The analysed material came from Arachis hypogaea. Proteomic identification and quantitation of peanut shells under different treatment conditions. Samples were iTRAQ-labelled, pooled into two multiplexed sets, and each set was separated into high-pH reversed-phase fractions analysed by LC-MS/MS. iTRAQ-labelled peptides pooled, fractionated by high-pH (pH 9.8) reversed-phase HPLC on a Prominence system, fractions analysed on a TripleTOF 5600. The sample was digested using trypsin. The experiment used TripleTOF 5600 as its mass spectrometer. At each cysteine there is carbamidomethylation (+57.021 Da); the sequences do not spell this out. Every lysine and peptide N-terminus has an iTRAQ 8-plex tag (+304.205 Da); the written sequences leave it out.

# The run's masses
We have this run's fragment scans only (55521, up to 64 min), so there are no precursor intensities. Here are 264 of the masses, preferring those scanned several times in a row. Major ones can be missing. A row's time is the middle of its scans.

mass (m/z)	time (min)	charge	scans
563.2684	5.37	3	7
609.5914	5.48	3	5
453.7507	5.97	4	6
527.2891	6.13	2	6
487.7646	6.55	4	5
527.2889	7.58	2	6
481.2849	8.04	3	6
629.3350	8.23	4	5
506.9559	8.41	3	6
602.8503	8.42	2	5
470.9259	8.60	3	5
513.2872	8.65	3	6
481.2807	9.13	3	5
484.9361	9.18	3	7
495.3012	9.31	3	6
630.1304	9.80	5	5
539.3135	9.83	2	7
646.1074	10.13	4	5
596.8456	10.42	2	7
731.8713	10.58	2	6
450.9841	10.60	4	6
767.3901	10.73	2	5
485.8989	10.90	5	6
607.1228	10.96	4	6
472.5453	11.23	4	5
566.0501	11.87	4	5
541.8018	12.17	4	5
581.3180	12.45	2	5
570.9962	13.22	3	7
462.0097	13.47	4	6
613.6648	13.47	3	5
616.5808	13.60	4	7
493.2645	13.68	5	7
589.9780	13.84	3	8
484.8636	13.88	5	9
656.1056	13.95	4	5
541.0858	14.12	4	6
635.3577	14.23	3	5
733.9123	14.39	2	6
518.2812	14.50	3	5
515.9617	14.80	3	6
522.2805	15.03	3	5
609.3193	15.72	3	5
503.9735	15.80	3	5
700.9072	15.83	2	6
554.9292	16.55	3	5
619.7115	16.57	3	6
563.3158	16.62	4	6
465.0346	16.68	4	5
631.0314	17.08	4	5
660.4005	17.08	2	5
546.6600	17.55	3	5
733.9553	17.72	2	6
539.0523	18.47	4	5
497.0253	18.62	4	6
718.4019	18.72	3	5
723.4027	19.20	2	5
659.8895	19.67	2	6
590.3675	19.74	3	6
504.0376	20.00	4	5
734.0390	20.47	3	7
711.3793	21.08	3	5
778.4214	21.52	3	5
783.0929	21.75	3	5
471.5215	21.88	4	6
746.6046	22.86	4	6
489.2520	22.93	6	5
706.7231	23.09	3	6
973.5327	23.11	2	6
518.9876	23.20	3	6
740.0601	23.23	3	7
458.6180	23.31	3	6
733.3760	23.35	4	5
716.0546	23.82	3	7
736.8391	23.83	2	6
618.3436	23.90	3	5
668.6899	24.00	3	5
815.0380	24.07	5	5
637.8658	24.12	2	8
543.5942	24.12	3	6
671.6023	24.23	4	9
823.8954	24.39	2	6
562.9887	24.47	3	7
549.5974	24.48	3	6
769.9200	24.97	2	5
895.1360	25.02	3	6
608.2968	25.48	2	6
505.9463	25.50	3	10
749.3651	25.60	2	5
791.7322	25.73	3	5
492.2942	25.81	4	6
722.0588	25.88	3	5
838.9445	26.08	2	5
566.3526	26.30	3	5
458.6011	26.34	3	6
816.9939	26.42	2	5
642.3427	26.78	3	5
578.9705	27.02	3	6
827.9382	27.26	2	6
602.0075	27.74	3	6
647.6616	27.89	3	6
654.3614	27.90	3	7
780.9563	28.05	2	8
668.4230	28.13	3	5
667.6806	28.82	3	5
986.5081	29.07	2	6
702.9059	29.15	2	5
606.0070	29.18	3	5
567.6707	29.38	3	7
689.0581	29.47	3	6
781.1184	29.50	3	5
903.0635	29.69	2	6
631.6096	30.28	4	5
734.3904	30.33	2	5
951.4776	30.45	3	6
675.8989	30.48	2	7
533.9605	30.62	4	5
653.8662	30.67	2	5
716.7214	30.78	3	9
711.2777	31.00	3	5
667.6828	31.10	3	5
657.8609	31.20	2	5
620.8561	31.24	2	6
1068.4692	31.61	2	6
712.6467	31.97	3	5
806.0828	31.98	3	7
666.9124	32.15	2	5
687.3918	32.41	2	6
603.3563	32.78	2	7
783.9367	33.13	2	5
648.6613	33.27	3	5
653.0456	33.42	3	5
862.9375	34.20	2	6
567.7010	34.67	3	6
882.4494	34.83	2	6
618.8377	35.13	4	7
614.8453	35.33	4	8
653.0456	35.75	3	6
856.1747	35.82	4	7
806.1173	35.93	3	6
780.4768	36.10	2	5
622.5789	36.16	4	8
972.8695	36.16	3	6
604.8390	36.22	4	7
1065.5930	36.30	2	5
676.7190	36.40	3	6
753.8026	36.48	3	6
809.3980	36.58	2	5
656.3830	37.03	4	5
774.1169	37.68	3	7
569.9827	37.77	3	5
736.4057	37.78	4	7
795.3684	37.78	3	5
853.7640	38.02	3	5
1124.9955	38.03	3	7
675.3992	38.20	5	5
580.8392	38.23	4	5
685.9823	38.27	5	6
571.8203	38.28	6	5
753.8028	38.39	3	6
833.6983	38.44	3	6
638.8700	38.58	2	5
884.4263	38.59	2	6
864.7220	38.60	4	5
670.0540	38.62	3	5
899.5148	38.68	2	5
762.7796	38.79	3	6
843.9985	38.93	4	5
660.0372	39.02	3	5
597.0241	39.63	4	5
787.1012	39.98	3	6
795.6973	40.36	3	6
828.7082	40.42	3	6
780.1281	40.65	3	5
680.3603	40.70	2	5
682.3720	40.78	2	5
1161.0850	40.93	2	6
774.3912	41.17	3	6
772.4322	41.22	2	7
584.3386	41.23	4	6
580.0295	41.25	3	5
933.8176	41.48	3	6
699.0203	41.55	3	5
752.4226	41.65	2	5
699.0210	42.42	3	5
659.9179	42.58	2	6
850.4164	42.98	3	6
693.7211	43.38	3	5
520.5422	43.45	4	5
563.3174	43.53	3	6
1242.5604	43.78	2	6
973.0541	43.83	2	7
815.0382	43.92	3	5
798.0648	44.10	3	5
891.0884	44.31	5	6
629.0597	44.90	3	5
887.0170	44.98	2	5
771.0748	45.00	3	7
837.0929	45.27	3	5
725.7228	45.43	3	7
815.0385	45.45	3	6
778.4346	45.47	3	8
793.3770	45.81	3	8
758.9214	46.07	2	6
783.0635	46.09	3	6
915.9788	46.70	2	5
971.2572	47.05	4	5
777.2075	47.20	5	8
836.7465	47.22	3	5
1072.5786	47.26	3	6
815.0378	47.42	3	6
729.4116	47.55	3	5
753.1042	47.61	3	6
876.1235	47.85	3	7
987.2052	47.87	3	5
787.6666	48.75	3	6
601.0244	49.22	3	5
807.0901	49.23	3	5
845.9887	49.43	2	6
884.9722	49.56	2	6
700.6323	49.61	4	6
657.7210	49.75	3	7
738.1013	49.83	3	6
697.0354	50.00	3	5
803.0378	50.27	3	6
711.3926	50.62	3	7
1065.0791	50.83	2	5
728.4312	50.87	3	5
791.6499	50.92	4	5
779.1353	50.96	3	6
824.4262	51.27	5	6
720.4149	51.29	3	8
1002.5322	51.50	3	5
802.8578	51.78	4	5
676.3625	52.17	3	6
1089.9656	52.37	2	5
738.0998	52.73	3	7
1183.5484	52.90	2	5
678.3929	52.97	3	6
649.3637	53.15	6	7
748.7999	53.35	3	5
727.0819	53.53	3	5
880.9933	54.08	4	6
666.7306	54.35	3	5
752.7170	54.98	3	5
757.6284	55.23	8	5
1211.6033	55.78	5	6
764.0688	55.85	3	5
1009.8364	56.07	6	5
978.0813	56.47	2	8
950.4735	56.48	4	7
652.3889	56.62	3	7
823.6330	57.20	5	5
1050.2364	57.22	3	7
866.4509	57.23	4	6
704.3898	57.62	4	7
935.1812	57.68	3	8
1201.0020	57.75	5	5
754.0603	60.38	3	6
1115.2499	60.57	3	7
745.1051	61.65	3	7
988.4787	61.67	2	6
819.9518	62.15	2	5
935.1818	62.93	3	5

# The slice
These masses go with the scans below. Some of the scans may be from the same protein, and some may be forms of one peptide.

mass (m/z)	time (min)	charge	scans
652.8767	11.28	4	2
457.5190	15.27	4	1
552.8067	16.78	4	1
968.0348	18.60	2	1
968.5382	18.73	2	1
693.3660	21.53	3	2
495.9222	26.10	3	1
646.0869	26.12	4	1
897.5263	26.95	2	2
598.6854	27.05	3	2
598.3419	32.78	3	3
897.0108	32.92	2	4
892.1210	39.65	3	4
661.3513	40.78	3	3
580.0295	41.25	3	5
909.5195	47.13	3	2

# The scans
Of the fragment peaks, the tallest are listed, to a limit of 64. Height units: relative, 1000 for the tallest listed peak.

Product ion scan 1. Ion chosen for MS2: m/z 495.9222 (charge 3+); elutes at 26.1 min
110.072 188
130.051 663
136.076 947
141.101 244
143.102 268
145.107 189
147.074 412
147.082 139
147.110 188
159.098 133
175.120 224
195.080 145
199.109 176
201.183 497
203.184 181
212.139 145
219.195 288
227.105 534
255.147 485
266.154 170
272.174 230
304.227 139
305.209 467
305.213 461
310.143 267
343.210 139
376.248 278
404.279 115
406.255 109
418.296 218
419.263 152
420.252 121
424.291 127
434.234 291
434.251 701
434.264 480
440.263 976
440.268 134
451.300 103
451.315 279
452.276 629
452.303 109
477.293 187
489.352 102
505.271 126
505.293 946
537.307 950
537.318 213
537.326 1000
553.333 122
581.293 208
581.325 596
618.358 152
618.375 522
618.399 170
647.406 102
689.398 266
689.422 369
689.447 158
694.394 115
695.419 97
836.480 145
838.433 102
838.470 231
Proposed peptide: EALAFNPEYQ (0.99)
Protein: Mitogen-activated protein kinase (Ahy_A03g011434, A0A445DQP0)
Matched peaks:
147.074,y1
310.143,y2
434.251,b1
505.293,b2
618.375,b3
689.422,b4
836.480,b5
130.051,y1-NH3
406.255,a1
477.293,a2
136.076,Y immonium
305.213,intact tag

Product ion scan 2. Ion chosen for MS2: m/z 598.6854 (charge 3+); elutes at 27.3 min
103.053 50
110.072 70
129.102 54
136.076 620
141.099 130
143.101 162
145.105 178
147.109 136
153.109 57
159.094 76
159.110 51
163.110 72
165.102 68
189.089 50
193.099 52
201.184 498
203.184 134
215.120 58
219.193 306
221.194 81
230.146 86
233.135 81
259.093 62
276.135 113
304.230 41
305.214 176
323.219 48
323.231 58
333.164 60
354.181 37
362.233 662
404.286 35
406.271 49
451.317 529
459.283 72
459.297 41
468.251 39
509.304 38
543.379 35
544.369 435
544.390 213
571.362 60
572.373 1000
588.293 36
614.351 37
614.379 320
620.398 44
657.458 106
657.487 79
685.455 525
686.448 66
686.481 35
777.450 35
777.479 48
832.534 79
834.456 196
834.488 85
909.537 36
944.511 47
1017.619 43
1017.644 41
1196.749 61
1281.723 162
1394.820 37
Proposed peptide: GPIIFQGYYK (0.99)
Protein: Long-chain-fatty-acid--CoA ligase (Ahy_B05g078614, A0A444Z7I1)
Matched peaks:
451.317,y1
614.379,y2
777.450,y3
834.456,y4
362.233,b1
459.283,b2
572.373,b3
685.455,b4
832.534,b5
1017.619,b7
544.369,a3
657.458,a4
276.135,internal-FQ
136.076,Y immonium
305.214,intact tag

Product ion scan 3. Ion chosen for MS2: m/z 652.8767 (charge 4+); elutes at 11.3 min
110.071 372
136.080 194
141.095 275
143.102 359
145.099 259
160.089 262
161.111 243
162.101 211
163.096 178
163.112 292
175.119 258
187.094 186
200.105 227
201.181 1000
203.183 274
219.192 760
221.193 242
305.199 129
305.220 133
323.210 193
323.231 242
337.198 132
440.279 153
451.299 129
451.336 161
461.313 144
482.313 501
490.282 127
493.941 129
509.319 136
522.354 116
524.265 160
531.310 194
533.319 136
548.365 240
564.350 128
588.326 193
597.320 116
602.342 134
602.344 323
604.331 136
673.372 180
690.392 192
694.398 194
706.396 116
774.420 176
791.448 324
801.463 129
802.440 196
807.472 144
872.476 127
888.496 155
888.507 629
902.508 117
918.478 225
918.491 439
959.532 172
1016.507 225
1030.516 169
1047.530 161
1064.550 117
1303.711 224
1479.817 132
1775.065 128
Proposed peptide: MRNPDEKPILEEPK (0.60); alternatively MRNPDEKPLLEEPK (0.30)
I/L variants: identical fragment masses.
Protein: Proton pump-interactor (Ahy_B08g092608, A0A444Y454)
Matched peaks (best match):
548.365,y2
564.350,y9³⁺
706.396,b3
918.478,b5
1047.530,b6
524.265,b6²⁺
1479.817,b7
493.941,b7³⁺
902.508,y5-NH3

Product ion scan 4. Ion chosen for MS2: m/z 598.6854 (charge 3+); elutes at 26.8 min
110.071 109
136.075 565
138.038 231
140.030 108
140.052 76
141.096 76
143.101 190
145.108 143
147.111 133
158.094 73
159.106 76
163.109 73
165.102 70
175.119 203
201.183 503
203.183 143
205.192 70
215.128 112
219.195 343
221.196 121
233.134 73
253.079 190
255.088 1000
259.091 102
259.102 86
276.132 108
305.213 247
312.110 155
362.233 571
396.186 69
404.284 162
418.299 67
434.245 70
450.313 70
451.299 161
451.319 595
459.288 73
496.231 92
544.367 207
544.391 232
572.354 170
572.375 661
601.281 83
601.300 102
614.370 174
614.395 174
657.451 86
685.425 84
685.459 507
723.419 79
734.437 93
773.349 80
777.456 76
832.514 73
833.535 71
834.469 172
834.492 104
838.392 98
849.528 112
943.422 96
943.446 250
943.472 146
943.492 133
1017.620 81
The same precursor as scan 2 and at about the same time. Shared peaks include scan 2's b3, b4, b5, b7, y1, y2, y3 and y4.
Proposed peptide: GPIIFQGYYK (0.99)
Protein: Long-chain-fatty-acid--CoA ligase (Ahy_B05g078614, A0A444Z7I1)
Matched peaks:
451.319,y1
614.370,y2
777.456,y3
834.469,y4
362.233,b1
459.288,b2
572.375,b3
685.459,b4
832.514,b5
1017.620,b7
544.367,a3
136.075,Y immonium
305.213,intact tag

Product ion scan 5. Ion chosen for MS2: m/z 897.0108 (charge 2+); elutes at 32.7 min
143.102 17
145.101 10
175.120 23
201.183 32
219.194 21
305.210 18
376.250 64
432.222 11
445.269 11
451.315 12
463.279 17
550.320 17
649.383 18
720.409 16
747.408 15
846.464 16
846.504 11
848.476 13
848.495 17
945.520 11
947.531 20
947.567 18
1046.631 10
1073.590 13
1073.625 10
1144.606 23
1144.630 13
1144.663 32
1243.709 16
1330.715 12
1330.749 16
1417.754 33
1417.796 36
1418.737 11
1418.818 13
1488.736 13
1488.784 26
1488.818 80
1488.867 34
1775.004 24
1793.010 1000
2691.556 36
Proposed peptide: ASSVAQVVTTLQER (0.99)
Protein: ATP synthase subunit alpha, chloroplastic (atpA, A0A191UJ70)
Matched peaks:
175.120,y1
432.222,y3
747.408,y6
846.464,y7
945.520,y8
1073.590,y9
1144.630,y10
1243.709,y11
1330.749,y12
1417.754,y13
376.250,b1
463.279,b2
550.320,b3
649.383,b4
720.409,b5
848.476,b6
947.531,b7
1046.631,b8
445.269,b2-H2O
1793.010,p
305.210,intact tag

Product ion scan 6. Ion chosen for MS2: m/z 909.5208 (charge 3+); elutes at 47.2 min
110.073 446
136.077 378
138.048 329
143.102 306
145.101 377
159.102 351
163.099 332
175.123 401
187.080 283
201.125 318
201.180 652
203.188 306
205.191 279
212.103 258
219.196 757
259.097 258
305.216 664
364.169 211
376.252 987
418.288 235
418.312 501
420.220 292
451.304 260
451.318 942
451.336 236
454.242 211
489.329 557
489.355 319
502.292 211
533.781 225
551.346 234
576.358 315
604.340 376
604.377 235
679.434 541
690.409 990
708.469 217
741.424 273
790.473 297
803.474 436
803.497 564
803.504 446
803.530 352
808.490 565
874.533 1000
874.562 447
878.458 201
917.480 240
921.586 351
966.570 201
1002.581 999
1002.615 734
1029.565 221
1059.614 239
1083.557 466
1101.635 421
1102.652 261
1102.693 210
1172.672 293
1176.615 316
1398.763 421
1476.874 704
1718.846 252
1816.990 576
Proposed peptide: AISNLAQVVQTSTTSIEVEK (0.99)
Protein: Uncharacterized protein (Ahy_B06g086129, A0A444YWT5)
Matched peaks:
451.318,y1
679.434,y3
1398.763,y10
376.252,b1
489.329,b2
576.358,b3
690.409,b4
803.497,b5
874.533,b6
1002.581,b7
1101.635,b8
790.473,y4-H2O

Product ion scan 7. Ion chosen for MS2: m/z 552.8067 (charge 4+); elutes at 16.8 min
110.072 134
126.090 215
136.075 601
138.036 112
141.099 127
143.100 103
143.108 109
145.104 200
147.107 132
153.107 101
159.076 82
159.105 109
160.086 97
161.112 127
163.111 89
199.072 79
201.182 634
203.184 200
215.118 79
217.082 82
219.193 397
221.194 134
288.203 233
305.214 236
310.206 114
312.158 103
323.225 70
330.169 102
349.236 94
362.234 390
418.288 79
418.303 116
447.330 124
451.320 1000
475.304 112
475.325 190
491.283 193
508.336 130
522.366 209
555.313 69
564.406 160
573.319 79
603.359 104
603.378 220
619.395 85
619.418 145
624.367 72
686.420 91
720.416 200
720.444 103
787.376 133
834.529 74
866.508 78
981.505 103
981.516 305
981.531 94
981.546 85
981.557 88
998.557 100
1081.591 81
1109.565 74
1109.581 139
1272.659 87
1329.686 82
Proposed peptide: REIYDQYGEDALK (0.80); alternatively RELYDQYGEDALK (0.05)
I/L variants: identical fragment masses.
Protein: Uncharacterized protein (Ahy_A02g009494, A0A445EH67)
Matched peaks (best match):
451.320,y1
564.406,y2
866.508,b4
981.531,b5
1109.581,b6
1272.659,b7
1329.686,b8
787.376,b10²⁺
1081.591,y7-H2O
686.420,b3-NH3
136.075,Y immonium
305.214,intact tag

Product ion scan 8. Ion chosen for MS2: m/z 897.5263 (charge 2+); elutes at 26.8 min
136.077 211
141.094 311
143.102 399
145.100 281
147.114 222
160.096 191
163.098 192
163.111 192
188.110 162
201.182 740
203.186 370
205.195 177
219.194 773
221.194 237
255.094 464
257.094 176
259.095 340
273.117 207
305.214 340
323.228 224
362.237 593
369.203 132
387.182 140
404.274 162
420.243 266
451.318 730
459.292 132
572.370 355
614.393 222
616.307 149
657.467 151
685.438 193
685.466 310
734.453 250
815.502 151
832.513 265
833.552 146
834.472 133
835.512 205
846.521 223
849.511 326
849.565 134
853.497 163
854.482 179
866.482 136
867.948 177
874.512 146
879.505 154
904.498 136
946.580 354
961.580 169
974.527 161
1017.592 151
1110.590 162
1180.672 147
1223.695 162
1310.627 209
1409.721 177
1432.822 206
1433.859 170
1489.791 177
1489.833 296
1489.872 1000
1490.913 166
Same neutral mass as scan 2, at another charge and at about the same time. Shared peaks include scan 2's b1, b2, b3, b4, y1, y2 and y4.
Proposed peptide: GPIIFQGYYK (0.99)
Protein: Long-chain-fatty-acid--CoA ligase (Ahy_B05g078614, A0A444Z7I1)
Matched peaks:
451.318,y1
614.393,y2
834.472,y4
1432.822,y9
362.237,b1
459.292,b2
572.370,b3
685.466,b4
832.513,b5
1017.592,b7
1180.672,b8
657.467,a4
136.077,Y immonium
305.214,intact tag

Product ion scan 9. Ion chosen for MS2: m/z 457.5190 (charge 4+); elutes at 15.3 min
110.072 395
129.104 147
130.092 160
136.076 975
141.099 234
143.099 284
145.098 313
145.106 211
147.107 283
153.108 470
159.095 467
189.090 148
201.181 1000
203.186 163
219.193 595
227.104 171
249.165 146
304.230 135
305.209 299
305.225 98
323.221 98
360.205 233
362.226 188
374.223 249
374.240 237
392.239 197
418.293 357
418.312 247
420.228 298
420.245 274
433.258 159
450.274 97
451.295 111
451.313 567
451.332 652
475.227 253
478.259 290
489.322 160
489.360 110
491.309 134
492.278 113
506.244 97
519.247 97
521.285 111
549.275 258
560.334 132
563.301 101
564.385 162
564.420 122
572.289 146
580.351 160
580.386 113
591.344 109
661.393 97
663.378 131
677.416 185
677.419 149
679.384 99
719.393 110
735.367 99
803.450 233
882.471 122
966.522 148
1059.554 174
Proposed peptide: LAQGEYIAPEK (0.99)
Protein: Long-chain-fatty-acid--CoA ligase (Ahy_B05g078614, A0A444Z7I1)
Matched peaks:
451.313,y1
580.351,y2
677.416,y3
418.293,b1
489.322,b2
803.450,b5
966.522,b6
136.076,Y immonium
305.209,intact tag

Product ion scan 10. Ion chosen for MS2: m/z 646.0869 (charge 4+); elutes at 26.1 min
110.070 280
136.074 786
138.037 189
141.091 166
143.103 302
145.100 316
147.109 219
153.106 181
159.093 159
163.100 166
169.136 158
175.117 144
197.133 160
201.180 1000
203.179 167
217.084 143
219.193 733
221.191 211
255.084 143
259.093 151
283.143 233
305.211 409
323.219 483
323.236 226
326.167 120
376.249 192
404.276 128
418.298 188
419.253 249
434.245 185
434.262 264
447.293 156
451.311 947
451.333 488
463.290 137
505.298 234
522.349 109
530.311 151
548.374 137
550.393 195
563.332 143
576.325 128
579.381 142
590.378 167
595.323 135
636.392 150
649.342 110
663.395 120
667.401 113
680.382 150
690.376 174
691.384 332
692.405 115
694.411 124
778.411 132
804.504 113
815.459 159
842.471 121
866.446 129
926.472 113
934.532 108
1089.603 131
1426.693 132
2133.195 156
Proposed peptide: unidentified

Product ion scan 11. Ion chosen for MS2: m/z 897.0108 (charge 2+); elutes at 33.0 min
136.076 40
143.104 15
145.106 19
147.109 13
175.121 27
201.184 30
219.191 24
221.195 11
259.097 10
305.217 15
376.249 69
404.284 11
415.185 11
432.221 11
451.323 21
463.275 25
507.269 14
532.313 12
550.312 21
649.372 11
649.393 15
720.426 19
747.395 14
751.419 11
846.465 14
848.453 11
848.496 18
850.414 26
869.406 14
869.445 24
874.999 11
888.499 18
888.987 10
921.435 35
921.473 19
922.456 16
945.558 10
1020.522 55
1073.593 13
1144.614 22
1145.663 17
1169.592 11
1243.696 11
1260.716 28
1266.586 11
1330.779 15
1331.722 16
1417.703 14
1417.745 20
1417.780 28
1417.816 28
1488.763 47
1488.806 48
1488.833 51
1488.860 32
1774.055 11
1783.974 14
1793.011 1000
The same precursor as scan 5 and at about the same time. The peaks in common include scan 5's y1, y3, y6, y7, y9, y10, y11 and y13.
Proposed peptide: ASSVAQVVTTLQER (0.90)
Protein: ATP synthase subunit alpha, chloroplastic (atpA, A0A191UJ70)
Matched peaks:
175.121,y1
432.221,y3
747.395,y6
846.465,y7
1073.593,y9
1144.614,y10
1243.696,y11
1417.780,y13
376.249,b1
463.275,b2
550.312,b3
649.372,b4
720.426,b5
532.313,b3-H2O
888.499,p-NH3²⁺
1793.011,p

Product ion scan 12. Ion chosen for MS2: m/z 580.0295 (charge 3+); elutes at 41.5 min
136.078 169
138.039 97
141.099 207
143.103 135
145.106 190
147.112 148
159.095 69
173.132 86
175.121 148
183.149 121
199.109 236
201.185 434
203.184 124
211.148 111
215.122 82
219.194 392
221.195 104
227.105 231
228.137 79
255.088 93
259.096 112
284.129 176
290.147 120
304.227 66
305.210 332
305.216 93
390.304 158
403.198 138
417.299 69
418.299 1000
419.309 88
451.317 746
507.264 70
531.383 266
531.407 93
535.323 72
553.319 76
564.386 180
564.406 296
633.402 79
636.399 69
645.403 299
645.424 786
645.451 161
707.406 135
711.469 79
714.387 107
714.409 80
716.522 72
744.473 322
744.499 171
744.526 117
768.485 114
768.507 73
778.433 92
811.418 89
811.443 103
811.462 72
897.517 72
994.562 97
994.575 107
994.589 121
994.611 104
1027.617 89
Proposed peptide: ILNVPEGFLK (0.99)
Protein: GMP synthase [glutamine-hydrolyzing] (Ahy_B03g064138, A0A444ZZ58)
Matched peaks:
451.317,y1
564.406,y2
711.469,y3
768.485,y4
994.589,y6
418.299,b1
531.383,b2
645.424,b3
744.499,b4
1027.617,b7
390.304,a1
305.216,intact tag

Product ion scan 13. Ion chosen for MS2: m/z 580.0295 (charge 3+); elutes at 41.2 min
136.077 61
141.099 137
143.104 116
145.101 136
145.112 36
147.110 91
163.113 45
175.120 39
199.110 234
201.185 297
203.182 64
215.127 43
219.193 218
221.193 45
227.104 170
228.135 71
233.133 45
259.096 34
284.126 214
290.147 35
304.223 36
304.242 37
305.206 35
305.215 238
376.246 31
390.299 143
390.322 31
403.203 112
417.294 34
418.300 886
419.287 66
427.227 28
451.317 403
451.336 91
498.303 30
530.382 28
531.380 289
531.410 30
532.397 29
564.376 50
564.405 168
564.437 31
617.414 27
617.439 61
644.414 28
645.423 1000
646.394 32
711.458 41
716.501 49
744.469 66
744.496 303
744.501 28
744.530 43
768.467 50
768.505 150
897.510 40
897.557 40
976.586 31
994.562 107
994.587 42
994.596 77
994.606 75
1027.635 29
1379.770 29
Same precursor as scan 12 and at about the same time. Shared peaks include that scan's b1, b2, b3, b4, y1, y2, y3 and y6.
Proposed peptide: ILNVPEGFLK (0.99)
Protein: GMP synthase [glutamine-hydrolyzing] (Ahy_B03g064138, A0A444ZZ58)
Matched peaks:
451.317,y1
564.405,y2
711.458,y3
768.505,y4
994.587,y6
418.300,b1
531.380,b2
645.423,b3
744.496,b4
976.586,y6-H2O
390.299,a1
617.439,a3
716.501,a4
227.104,internal-PE
228.135,internal-LN
284.126,internal-PEG

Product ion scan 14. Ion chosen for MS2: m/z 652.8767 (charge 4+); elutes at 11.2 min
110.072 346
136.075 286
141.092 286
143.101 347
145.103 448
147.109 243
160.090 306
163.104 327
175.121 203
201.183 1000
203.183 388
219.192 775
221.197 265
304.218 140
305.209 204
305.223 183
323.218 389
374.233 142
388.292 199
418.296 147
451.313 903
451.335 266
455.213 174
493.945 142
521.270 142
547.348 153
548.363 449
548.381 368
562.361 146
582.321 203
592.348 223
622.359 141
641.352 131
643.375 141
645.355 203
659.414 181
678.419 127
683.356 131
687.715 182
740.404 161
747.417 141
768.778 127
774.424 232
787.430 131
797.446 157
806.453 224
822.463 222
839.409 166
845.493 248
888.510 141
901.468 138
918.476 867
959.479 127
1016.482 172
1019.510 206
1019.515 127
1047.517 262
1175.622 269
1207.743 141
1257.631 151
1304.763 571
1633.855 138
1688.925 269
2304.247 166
Proposed peptide: MRNPDEKPILEEPK (0.65); alternatively MRNPDEKPLLEEPK (0.35)
I/L variants: identical fragment masses.
Protein: Proton pump-interactor (Ahy_B08g092608, A0A444Y454)
Matched peaks (best match):
451.313,y1
548.363,y2
806.453,y4
592.348,b2
918.476,b5
1047.517,b6
740.404,b7²⁺
493.945,b7³⁺
845.493,b9²⁺
687.715,b12³⁺
659.414,y3-H2O
901.468,b5-NH3
1019.515,a6
774.424,internal-PDEK
305.209,intact tag

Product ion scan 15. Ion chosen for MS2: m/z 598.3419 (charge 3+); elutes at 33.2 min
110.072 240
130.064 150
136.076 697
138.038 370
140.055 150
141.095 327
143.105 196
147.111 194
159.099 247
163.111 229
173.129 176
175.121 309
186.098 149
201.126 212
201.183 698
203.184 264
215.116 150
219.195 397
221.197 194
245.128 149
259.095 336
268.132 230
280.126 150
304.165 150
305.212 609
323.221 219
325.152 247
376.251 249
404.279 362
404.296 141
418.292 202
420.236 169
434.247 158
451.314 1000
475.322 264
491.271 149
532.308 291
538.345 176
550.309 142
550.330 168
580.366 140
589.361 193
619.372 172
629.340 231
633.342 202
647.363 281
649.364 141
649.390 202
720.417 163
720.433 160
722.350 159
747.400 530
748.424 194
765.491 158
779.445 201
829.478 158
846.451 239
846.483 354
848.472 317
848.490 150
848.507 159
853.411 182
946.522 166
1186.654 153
Same neutral mass as scan 5, in a different charge state. The peaks in common include that scan's b1, b3, b4, b5, b6, y1, y6 and y7.
Proposed peptide: ASSVAQVVTTLQER (0.99)
Protein: ATP synthase subunit alpha, chloroplastic (atpA, A0A191UJ70)
Matched peaks:
175.121,y1
304.165,y2
747.400,y6
846.483,y7
376.251,b1
550.309,b3
649.390,b4
720.417,b5
848.472,b6
532.308,b3-H2O
305.212,intact tag

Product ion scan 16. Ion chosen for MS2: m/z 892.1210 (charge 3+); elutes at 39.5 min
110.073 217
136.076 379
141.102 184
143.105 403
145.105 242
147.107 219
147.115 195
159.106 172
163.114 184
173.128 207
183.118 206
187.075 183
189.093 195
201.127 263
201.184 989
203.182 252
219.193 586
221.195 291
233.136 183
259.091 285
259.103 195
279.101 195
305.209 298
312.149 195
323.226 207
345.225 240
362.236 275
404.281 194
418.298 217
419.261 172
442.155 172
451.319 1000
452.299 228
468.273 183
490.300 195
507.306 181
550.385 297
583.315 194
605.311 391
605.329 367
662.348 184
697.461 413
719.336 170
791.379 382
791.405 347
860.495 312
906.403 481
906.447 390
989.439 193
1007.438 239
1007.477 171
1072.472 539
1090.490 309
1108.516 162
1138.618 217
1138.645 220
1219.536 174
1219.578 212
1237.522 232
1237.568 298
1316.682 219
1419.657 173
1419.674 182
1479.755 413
Proposed peptide: GGADGEDTTEVTVYDYFVK (0.99)
Protein: Protein argonaute (Ahy_A07g031552, A0A445C479)
Matched peaks:
451.319,y1
550.385,y2
697.461,y3
1138.618,y6
362.236,b1
419.261,b2
490.300,b3
605.311,b4
662.348,b5
791.379,b6
906.403,b7
1007.477,b8
1108.516,b9
1237.568,b10
989.439,b8-H2O
1090.490,b9-H2O
1219.536,b10-H2O
1419.657,b12-H2O
136.076,Y immonium

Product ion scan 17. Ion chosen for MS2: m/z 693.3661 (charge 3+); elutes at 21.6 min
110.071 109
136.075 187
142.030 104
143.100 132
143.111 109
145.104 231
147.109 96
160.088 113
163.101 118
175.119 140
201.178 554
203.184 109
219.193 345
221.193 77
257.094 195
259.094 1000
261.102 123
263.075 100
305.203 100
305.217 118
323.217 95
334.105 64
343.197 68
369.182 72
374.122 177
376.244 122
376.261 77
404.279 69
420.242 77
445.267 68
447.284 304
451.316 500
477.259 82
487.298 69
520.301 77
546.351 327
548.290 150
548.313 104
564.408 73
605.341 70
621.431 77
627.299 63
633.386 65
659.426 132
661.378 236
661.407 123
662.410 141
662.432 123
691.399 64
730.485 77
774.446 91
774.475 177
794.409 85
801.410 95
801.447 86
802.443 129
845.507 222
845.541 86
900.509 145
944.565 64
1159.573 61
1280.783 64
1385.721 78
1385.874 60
Proposed peptide: AAVLADM(+15.99)DAVGQEAQLR (0.99)
Protein: Long-chain-fatty-acid--CoA ligase (Ahy_B05g078614, A0A444Z7I1)
Matched peaks:
175.119,y1
487.298,y4
801.410,y7
376.244,b1
447.284,b2
546.351,b3
659.426,b4
730.485,b5
845.507,b6
477.259,y9-H2O²⁺

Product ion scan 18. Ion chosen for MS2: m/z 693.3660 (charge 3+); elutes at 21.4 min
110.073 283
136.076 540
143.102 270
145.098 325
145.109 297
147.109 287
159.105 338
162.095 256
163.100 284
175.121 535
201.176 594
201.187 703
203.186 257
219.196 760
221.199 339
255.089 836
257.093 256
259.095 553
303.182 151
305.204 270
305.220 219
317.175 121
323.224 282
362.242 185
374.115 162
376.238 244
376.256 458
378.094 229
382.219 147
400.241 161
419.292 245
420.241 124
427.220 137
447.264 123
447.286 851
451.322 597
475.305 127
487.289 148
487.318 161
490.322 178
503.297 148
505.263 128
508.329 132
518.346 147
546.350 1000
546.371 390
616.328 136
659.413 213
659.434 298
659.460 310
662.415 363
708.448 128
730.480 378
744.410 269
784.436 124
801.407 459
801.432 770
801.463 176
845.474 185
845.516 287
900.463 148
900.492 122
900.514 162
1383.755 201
Same precursor as scan 17 and at about the same time. The peaks in common include scan 17's b2, b3, b4, b5, b6, y1 and y4.
Proposed peptide: AAVLADM(+15.99)DAVGQEAQLR (0.99)
Protein: Long-chain-fatty-acid--CoA ligase (Ahy_B05g078614, A0A444Z7I1)
Matched peaks:
175.121,y1
487.289,y4
744.410,y6
801.432,y7
900.492,y8
376.256,b1
447.286,b2
546.350,b3
659.434,b4
730.480,b5
845.516,b6
419.292,a2

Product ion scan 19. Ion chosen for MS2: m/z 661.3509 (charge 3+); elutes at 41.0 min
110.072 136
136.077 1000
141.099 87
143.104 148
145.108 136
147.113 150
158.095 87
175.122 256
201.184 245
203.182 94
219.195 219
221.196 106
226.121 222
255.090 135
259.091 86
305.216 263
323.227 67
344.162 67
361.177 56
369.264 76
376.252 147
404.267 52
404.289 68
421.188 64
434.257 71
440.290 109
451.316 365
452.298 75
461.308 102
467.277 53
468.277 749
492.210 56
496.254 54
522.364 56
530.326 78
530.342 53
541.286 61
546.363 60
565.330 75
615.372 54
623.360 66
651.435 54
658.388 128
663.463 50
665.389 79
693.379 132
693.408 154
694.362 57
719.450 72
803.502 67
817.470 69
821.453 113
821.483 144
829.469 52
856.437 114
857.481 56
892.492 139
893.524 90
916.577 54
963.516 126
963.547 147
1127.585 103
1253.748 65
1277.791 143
Proposed peptide: YPQYYAAYQELLR (0.99)
Protein: VHS domain-containing protein (Ahy_B06g085383, A0A444YUC2)
Matched peaks:
175.122,y1
530.326,y4
658.388,y5
821.453,y6
892.492,y7
963.516,y8
468.277,b1
565.330,b2
693.379,b3
856.437,b4
158.095,y1-NH3
665.389,a3
492.210,internal-AYQE
136.077,Y immonium

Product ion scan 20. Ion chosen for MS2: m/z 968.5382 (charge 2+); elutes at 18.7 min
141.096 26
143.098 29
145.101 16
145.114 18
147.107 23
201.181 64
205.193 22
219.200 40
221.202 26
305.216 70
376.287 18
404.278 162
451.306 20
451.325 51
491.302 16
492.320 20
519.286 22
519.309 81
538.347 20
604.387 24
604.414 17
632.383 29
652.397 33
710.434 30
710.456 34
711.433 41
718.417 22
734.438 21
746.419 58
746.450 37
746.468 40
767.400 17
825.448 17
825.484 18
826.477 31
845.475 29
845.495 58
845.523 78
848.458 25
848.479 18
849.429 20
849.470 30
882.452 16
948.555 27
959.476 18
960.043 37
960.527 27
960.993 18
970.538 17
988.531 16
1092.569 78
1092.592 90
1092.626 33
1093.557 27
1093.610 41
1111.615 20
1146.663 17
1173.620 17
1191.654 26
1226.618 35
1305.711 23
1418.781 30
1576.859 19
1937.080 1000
Proposed peptide: VSLEDVYN(+0.98)GTTK picked at isotope +1 (0.50)
Protein: Uncharacterized protein (Ahy_A02g009494, A0A445EH67), if the peptide is right
Matched peaks:
451.325,y1
710.434,y4
825.448,y5
988.531,y6
404.278,b1
491.302,b2
604.387,b3
848.458,b5
1092.592,b7-H2O
376.287,a1
711.433,y4 13C

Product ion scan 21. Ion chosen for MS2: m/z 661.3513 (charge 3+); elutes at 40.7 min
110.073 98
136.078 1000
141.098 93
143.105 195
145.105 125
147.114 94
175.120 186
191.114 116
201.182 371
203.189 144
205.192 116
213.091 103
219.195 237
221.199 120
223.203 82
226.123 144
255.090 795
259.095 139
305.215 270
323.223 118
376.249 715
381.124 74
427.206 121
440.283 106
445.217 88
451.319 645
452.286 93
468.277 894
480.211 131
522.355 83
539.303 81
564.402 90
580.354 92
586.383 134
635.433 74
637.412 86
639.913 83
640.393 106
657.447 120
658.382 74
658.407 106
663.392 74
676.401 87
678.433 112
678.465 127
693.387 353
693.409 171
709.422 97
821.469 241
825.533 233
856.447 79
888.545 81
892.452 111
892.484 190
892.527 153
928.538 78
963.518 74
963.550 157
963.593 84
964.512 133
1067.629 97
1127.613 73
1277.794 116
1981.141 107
The same precursor as scan 19 and at about the same time. Recurring here: scan 19's b1, b3, b4, y1, y5, y7 and y8.
Proposed peptide: YPQYYAAYQELLR (0.99)
Protein: VHS domain-containing protein (Ahy_B06g085383, A0A444YUC2)
Matched peaks:
175.120,y1
658.382,y5
892.484,y7
963.518,y8
468.277,b1
693.387,b3
856.447,b4
440.283,a1
136.078,Y immonium

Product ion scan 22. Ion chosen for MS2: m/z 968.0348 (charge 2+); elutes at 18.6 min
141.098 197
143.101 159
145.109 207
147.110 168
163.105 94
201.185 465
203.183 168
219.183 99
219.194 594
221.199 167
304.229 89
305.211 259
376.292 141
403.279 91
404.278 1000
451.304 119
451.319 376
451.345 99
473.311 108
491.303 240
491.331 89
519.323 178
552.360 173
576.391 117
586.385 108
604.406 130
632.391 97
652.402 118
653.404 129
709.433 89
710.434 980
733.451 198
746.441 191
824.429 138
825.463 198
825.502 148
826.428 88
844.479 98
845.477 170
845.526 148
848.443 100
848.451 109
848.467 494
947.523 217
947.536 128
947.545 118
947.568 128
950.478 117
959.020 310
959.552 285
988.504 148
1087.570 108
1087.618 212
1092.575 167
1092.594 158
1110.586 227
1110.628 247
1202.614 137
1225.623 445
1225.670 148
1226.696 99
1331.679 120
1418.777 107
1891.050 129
Proposed peptide: VSLEDVYN(+0.98)GTTK (0.99)
Protein: Uncharacterized protein (Ahy_A02g009494, A0A445EH67)
Matched peaks:
451.319,y1
552.360,y2
653.404,y3
710.434,y4
825.463,y5
1202.614,y8
1331.679,y9
404.278,b1
491.303,b2
604.406,b3
733.451,b4
848.467,b5
947.536,b6
1110.586,b7
1225.623,b8
473.311,b2-H2O
586.385,b3-H2O
1092.594,b7-H2O
376.292,a1
576.391,a3
959.020,p-H2O²⁺
305.211,intact tag

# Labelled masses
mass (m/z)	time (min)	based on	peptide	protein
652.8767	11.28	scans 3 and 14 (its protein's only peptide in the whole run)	MRNPDEKPILEEPK (I or L uncertain)	Proton pump-interactor (A0A444Y454) (rests on one peptide)
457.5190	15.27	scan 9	LAQGEYIAPEK	Long-chain-fatty-acid--CoA ligase (A0A444Z7I1)
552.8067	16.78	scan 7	REIYDQYGEDALK (I or L uncertain)	Uncharacterized protein (A0A445EH67)
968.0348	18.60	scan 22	VSLEDVYN(+0.98)GTTK	Uncharacterized protein (A0A445EH67)
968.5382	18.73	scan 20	VSLEDVYN(+0.98)GTTK picked at isotope +1 (uncertain)	Uncharacterized protein (A0A445EH67), if the peptide is right
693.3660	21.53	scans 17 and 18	AAVLADM(+15.99)DAVGQEAQLR	Long-chain-fatty-acid--CoA ligase (A0A444Z7I1)
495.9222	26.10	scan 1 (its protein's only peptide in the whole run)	EALAFNPEYQ	Mitogen-activated protein kinase (A0A445DQP0) (rests on one peptide)
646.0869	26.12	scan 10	unassigned	-
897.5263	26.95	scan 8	GPIIFQGYYK	Long-chain-fatty-acid--CoA ligase (A0A444Z7I1)
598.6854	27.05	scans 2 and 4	GPIIFQGYYK	Long-chain-fatty-acid--CoA ligase (A0A444Z7I1)
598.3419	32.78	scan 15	ASSVAQVVTTLQER	atpA
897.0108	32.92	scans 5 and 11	ASSVAQVVTTLQER	atpA
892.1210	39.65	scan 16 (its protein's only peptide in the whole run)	GGADGEDTTEVTVYDYFVK	Protein argonaute (A0A445C479) (rests on one peptide)
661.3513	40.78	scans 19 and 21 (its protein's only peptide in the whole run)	YPQYYAAYQELLR	VHS domain-containing protein (A0A444YUC2) (rests on one peptide)
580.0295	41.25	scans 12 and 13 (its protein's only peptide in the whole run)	ILNVPEGFLK	GMP synthase [glutamine-hydrolyzing] (A0A444ZZ58) (rests on one peptide)
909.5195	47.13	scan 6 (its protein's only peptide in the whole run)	AISNLAQVVQTSTTSIEVEK	Uncharacterized protein (A0A444YWT5) (rests on one peptide)

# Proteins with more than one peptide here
- Scans 2, 4, 8, 9, 17 and 18: 3 peptides of Long-chain-fatty-acid--CoA ligase (Ahy_B05g078614, A0A444Z7I1). These scans cover residues 500-509, 550-560 and 621-637 of its 699 residues.
- Scans 7 and 22: 2 peptides of Uncharacterized protein (Ahy_A02g009494, A0A445EH67). These scans cover residues 88-100 and 148-159 of its 440 residues. Scan 20 may belong here too.